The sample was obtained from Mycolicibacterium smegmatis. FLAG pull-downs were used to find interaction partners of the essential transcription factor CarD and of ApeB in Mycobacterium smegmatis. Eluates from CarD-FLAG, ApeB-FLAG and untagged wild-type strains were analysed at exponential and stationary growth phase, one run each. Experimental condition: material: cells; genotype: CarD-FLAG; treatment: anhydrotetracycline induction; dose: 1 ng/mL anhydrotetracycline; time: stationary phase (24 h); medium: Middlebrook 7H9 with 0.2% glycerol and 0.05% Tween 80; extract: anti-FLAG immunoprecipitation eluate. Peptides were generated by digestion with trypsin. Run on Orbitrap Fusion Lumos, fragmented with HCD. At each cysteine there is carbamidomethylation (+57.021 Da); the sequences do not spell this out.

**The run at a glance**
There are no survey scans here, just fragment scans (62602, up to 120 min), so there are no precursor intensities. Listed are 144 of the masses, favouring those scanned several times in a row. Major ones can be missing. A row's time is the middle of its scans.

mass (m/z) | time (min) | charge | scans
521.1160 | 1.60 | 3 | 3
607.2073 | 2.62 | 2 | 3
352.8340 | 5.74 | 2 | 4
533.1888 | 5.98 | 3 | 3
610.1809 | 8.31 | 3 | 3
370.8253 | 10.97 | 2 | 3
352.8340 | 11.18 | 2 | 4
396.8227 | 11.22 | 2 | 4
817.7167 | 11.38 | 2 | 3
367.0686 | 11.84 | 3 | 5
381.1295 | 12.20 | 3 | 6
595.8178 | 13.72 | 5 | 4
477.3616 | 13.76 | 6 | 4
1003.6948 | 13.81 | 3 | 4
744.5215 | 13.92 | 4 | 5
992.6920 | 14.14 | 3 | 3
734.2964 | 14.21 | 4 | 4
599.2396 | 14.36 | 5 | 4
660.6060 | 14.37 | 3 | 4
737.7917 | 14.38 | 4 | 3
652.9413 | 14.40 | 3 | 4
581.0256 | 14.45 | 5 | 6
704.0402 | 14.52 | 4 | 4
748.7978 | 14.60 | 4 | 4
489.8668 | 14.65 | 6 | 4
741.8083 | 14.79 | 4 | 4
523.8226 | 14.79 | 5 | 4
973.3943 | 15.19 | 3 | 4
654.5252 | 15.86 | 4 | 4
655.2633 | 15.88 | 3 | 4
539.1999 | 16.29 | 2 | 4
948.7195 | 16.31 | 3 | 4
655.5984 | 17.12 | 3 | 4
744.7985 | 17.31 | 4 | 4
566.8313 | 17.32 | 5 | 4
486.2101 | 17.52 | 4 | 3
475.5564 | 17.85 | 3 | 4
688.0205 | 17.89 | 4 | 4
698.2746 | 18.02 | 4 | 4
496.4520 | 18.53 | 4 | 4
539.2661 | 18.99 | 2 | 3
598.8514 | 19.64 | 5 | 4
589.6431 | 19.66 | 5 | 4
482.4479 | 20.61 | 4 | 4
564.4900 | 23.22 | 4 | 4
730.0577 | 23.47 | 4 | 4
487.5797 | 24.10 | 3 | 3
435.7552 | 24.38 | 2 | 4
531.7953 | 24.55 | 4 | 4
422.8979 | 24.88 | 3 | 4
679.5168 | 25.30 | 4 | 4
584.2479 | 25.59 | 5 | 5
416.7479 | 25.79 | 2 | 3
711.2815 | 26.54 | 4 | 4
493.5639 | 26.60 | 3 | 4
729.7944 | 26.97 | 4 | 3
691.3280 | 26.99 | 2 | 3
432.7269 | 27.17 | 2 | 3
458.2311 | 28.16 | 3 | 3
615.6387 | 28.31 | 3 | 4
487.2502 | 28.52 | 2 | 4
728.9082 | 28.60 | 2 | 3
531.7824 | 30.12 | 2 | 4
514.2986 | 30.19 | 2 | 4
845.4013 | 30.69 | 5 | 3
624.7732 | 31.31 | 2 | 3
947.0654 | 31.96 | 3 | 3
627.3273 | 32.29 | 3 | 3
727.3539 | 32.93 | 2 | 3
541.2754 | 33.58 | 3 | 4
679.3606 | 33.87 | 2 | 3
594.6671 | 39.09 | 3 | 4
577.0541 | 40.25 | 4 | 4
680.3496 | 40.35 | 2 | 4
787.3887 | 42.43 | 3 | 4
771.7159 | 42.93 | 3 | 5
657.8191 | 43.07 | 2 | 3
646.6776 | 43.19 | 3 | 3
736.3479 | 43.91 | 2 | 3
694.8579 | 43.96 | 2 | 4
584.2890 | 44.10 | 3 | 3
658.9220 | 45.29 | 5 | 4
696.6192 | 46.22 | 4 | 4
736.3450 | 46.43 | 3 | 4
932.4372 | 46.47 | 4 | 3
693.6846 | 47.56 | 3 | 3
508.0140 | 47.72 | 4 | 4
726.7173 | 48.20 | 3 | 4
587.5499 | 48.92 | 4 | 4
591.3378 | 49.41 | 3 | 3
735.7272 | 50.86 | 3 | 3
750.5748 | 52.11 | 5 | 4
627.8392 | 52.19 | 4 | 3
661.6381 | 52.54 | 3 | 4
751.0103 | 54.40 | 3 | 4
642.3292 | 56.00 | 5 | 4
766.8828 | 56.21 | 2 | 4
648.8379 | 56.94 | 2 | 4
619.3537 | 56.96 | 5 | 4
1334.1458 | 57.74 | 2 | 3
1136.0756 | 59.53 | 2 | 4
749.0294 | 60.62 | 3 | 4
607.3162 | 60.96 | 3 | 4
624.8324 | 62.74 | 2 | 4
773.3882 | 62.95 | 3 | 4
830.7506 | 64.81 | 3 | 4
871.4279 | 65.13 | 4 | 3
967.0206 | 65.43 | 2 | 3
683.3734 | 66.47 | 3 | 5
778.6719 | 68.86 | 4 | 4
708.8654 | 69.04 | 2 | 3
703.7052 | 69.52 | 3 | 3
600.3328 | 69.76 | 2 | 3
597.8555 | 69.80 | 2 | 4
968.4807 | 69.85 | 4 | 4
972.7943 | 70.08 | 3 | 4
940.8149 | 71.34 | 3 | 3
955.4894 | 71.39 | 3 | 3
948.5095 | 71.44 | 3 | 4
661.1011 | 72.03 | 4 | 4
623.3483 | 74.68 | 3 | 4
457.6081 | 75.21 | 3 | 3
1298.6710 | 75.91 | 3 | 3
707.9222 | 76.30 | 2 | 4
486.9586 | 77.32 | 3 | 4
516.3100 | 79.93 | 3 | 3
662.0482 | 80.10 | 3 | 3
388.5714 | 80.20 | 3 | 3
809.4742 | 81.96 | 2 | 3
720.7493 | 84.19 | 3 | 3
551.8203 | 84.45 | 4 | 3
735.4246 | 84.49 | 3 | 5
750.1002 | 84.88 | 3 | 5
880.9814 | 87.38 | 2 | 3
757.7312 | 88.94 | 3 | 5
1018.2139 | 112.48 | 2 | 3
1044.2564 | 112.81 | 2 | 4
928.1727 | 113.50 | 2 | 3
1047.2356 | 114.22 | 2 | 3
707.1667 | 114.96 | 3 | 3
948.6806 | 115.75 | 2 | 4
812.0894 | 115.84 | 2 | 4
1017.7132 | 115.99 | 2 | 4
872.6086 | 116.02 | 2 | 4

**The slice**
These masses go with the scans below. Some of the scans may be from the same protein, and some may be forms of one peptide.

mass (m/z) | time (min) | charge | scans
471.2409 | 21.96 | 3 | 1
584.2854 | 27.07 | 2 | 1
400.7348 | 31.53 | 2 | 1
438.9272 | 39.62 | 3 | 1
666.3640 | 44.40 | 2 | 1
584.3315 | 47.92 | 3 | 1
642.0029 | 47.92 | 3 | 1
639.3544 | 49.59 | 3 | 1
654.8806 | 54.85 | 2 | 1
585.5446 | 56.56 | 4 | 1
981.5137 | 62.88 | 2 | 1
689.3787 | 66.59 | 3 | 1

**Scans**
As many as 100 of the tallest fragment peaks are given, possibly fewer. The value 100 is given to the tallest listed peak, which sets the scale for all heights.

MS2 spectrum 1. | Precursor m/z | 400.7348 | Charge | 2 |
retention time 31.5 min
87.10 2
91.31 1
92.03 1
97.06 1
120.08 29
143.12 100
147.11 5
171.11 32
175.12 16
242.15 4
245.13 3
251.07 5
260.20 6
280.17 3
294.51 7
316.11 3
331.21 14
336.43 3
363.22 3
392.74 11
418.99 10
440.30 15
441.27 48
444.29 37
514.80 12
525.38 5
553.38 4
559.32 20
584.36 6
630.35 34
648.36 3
Fragment annotation: 175.12 y1, 331.21 y3, 444.29 y4, 559.32 y5, 280.17 y5²⁺, 630.35 y6, 171.11 b2, 242.15 b3, 363.22 y7-H2O²⁺, 143.12 a2
Top candidate: GLADLGVR
Chance of being right: 98%
Protein: 1,3-propanediol dehydrogenase (MSMEG_6239, A0R5M0)

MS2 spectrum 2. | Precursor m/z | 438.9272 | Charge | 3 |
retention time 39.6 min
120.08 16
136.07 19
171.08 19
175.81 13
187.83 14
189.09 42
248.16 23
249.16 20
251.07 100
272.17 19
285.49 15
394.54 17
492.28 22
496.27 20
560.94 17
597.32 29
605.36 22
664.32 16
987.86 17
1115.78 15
Fragment annotation: 248.16 y2, 496.27 y4, 597.32 y5, 492.28 b4, 605.36 b5, 120.08 imm F, 136.07 imm Y
Top candidate: SKYILLTTFTK
Chance of being right: 99%
Protein: Pyridoxamine 5'-phosphate oxidase family protein (MSMEG_3863, A0QZ16)

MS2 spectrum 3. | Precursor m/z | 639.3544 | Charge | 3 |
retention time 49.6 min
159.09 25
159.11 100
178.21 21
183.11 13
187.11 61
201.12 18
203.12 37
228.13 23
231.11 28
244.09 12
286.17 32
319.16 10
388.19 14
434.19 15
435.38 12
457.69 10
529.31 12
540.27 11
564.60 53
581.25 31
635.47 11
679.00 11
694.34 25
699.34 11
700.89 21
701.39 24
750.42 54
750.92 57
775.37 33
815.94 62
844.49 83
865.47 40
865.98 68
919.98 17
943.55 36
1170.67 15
Fragment annotation: 529.31 y4, 844.49 y7, 943.55 y8, 1170.67 y10, 700.89 y12²⁺, 750.42 y13²⁺, 815.94 y14²⁺, 865.47 y15²⁺, 187.11 b2, 286.17 b3, 159.11 a2, 183.11 int. VT-H2O, 201.12 int. VT, 203.12 int. VM-CO, 231.11 int. VM, 244.09 int. EN, 701.39 y12²⁺ M+1, 750.92 y13²⁺ M+1, 865.98 y15²⁺ M+1
Top candidate: SVVMVTENLVTTIERPK
Chance of being right: 99%
Protein: 1,3-propanediol dehydrogenase (MSMEG_6239, A0R5M0)
Further peaks fit a co-eluting peptide: INIKPQVDQWIFDDGK (3+), giving 228.13 b2, 319.16 y3, 434.19 y4, 581.25 y5, 694.34 y6

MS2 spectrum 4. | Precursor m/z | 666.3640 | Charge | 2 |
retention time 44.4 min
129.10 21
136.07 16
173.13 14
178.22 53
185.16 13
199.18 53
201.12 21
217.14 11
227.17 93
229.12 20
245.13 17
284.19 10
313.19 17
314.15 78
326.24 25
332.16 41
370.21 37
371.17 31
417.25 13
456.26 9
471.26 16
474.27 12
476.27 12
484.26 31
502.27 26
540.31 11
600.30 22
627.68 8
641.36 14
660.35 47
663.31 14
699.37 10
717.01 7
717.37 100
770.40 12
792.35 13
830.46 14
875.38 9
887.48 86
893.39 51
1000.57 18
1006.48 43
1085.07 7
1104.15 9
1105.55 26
Fragment annotation: 663.31 y5, 792.35 y6, 893.39 y7, 1006.48 y8, 1105.55 y9, 227.17 b2, 326.24 b3, 129.10 y1-H2O, 875.38 y7-H2O, 199.18 a2
Top candidate: LLVITEENSWK
Chance of being right: 99%
Protein: Pyridoxamine 5'-phosphate oxidase family protein (MSMEG_3863, A0QZ16)

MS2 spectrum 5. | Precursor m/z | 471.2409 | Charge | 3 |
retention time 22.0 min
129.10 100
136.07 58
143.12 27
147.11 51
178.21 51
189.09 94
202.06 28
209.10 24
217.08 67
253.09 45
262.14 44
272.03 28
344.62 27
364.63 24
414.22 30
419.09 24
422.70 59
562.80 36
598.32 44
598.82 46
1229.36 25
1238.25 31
Fragment annotation: 147.11 y1, 262.14 y2, 562.80 y10²⁺, 598.32 y11²⁺, 217.08 b2, 129.10 y1-H2O, 189.09 a2, 598.82 y11²⁺ M+1
Top candidate: SEAVEAHAEILDK
Chance of being right: 90%
Protein: Pyridoxamine 5'-phosphate oxidase family protein (MSMEG_3863, A0QZ16)

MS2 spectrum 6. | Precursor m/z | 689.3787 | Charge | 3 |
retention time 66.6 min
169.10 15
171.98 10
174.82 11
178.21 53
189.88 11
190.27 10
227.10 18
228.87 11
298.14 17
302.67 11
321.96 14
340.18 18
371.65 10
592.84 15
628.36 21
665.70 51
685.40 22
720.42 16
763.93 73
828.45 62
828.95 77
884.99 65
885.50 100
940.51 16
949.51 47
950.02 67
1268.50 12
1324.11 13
Fragment annotation: 592.84 y10²⁺, 628.36 y11²⁺, 720.42 y13²⁺, 763.93 y14²⁺, 828.45 y15²⁺, 884.99 y16²⁺, 949.51 y17²⁺, 665.70 y18³⁺, 169.10 b2, 298.14 b3, 940.51 y17-H2O²⁺, 227.10 int. PE, 340.18 int. PEL, 828.95 y15²⁺ M+1, 885.50 y16²⁺ M+1, 950.02 y17²⁺ M+1
Top candidate: APELESALALADRLQELAR
Chance of being right: 90%
Protein: 1,3-propanediol dehydrogenase (MSMEG_6239, A0R5M0)

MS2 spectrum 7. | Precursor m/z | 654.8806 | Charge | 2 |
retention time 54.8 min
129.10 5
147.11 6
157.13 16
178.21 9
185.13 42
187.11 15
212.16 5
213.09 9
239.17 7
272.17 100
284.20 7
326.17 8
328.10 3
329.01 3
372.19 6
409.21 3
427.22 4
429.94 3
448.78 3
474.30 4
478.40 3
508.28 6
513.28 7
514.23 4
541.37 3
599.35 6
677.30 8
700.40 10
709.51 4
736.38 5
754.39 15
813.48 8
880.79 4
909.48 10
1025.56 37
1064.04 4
Fragment annotation: 272.17 y2, 599.35 y5, 700.40 y6, 813.48 y7, 1025.56 y9, 513.28 y9²⁺, 185.13 b2, 284.20 b3, 157.13 a2, 213.09 int. PD, 326.17 int. PDL, 427.22 int. PDLT
Top candidate: ALVPDLTVIDPR
Chance of being right: 99%
Protein: 1,3-propanediol dehydrogenase (MSMEG_6239, A0R5M0)

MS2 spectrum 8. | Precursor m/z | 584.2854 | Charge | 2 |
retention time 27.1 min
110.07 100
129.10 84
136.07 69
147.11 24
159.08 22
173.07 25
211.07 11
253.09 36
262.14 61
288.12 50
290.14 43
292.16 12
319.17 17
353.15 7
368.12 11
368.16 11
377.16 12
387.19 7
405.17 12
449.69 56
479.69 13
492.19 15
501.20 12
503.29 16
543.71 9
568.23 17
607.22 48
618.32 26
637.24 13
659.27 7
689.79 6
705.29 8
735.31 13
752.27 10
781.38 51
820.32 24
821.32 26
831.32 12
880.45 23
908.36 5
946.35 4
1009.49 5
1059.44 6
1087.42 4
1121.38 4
Fragment annotation: 319.17 y3, 503.29 y5, 618.32 y6, 781.38 y7, 880.45 y8, 1009.49 y9, 159.08 b2, 288.12 b3, 387.19 b4, 136.07 imm Y
Top candidate: TGEVYDAIGSR
Chance of being right: 99%
Protein: Pyridoxamine 5'-phosphate oxidase family protein (MSMEG_3863, A0QZ16)
Further peaks fit a co-eluting peptide: NRDDGFDHEPFDDDHYDDHYDDR (5+), giving 290.14 y2, 405.17 y3, 501.20 b4, 568.23 y4, 705.29 b6, 820.32 b7

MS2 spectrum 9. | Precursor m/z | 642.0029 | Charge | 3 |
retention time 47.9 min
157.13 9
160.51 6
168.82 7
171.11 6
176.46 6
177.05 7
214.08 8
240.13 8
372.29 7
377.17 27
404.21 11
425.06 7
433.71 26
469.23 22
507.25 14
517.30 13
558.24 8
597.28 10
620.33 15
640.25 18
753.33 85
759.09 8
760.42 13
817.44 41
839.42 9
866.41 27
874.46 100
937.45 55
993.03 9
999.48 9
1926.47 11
Fragment annotation: 404.21 y4, 517.30 y5, 760.42 y8, 817.44 y9, 874.46 y10, 640.25 b6, 753.33 b7, 377.17 b7²⁺, 866.41 b8, 433.71 b8²⁺, 937.45 b9, 469.23 b9²⁺, 171.11 int. LG
Top candidate: AHGCDVLIALGGGSVIDAAK
Chance of being right: 90%
Protein: 1,3-propanediol dehydrogenase (MSMEG_6239, A0R5M0)

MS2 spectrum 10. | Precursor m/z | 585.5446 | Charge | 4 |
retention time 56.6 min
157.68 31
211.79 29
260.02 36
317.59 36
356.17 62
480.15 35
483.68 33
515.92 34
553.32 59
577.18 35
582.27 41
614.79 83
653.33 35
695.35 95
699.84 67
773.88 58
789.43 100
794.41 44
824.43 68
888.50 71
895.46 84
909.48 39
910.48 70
Fragment annotation: 553.32 y5, 824.43 y8, 895.46 y9, 614.79 y12²⁺, 699.84 y14²⁺, 515.92 y15³⁺, 356.17 b3, 582.27 b5, 695.35 b6, 794.41 b7
Top candidate: FHAPEIVFGIDSMAEAAHAAVR
Chance of being right: 90%
Protein: 1,3-propanediol dehydrogenase (MSMEG_6239, A0R5M0)

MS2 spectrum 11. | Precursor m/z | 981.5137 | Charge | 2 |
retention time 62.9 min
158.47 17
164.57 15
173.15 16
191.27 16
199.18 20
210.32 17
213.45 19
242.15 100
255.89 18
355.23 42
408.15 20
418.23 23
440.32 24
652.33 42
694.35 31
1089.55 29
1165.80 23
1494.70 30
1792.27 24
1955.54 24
Fragment annotation: 418.23 y4, 652.33 y6, 1494.70 y15, 242.15 b3, 355.23 b4
Top candidate: GIAILSANGGDILDYAGVDK
Chance of being right: 90%
Protein: 1,3-propanediol dehydrogenase (MSMEG_6239, A0R5M0)

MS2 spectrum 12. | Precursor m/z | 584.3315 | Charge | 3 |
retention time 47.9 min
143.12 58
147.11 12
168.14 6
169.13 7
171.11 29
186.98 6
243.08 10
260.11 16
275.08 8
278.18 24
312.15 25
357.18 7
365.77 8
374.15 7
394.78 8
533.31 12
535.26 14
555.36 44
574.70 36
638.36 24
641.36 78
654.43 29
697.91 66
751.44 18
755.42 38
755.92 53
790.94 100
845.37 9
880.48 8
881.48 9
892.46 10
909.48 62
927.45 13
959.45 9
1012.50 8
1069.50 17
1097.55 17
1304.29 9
Fragment annotation: 555.36 y5, 278.18 y5²⁺, 654.43 y6, 641.36 y12²⁺, 697.91 y13²⁺, 755.42 y14²⁺, 790.94 y15²⁺, 171.11 b2, 357.18 b4, 1097.55 b11, 751.44 y7-H2O, 880.48 y8-H2O, 143.12 a2, 312.15 int. DVP, 755.92 y14²⁺ M+1, 881.48 y8-H2O M+1
Top candidate: GLADLGVRAEDVPVLAR
Chance of being right: 90%
Protein: 1,3-propanediol dehydrogenase (MSMEG_6239, A0R5M0)
Further peaks fit a co-eluting peptide: VCNYVSWIK (2+), giving 147.11 y1, 260.11 b2, 374.15 b3, 533.31 y4, 909.48 y7, 1069.50 y8

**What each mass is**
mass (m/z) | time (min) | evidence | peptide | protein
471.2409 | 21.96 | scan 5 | SEAVEAHAEILDK | Pyridoxamine 5'-phosphate oxidase family protein (A0QZ16)
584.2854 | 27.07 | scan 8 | TGEVYDAIGSR | Pyridoxamine 5'-phosphate oxidase family protein (A0QZ16)
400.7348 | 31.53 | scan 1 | GLADLGVR | 1,3-propanediol dehydrogenase (A0R5M0)
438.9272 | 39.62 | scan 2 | SKYILLTTFTK | Pyridoxamine 5'-phosphate oxidase family protein (A0QZ16)
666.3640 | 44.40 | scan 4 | LLVITEENSWK | Pyridoxamine 5'-phosphate oxidase family protein (A0QZ16)
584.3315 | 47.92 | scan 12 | GLADLGVRAEDVPVLAR | 1,3-propanediol dehydrogenase (A0R5M0)
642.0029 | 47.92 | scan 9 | AHGCDVLIALGGGSVIDAAK | 1,3-propanediol dehydrogenase (A0R5M0)
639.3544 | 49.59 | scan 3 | SVVMVTENLVTTIERPK | 1,3-propanediol dehydrogenase (A0R5M0)
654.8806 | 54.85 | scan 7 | ALVPDLTVIDPR | 1,3-propanediol dehydrogenase (A0R5M0)
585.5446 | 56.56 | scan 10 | FHAPEIVFGIDSMAEAAHAAVR | 1,3-propanediol dehydrogenase (A0R5M0)
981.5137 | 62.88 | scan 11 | GIAILSANGGDILDYAGVDK | 1,3-propanediol dehydrogenase (A0R5M0)
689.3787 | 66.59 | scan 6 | APELESALALADRLQELAR | 1,3-propanediol dehydrogenase (A0R5M0)

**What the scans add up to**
- Scans 1, 3, 6, 7, 9, 10, 11 and 12: 8 peptides of 1,3-propanediol dehydrogenase (MSMEG_6239, A0R5M0). These scans cover residues 23-44, 102-141, 183-194, 235-251, 330-348 and 355-371 of its 399 residues.
- Scans 2, 4, 5 and 8: 4 peptides of Pyridoxamine 5'-phosphate oxidase family protein (MSMEG_3863, A0QZ16). These scans cover residues 11-21, 39-49, 72-84 and 87-97 of its 130 residues.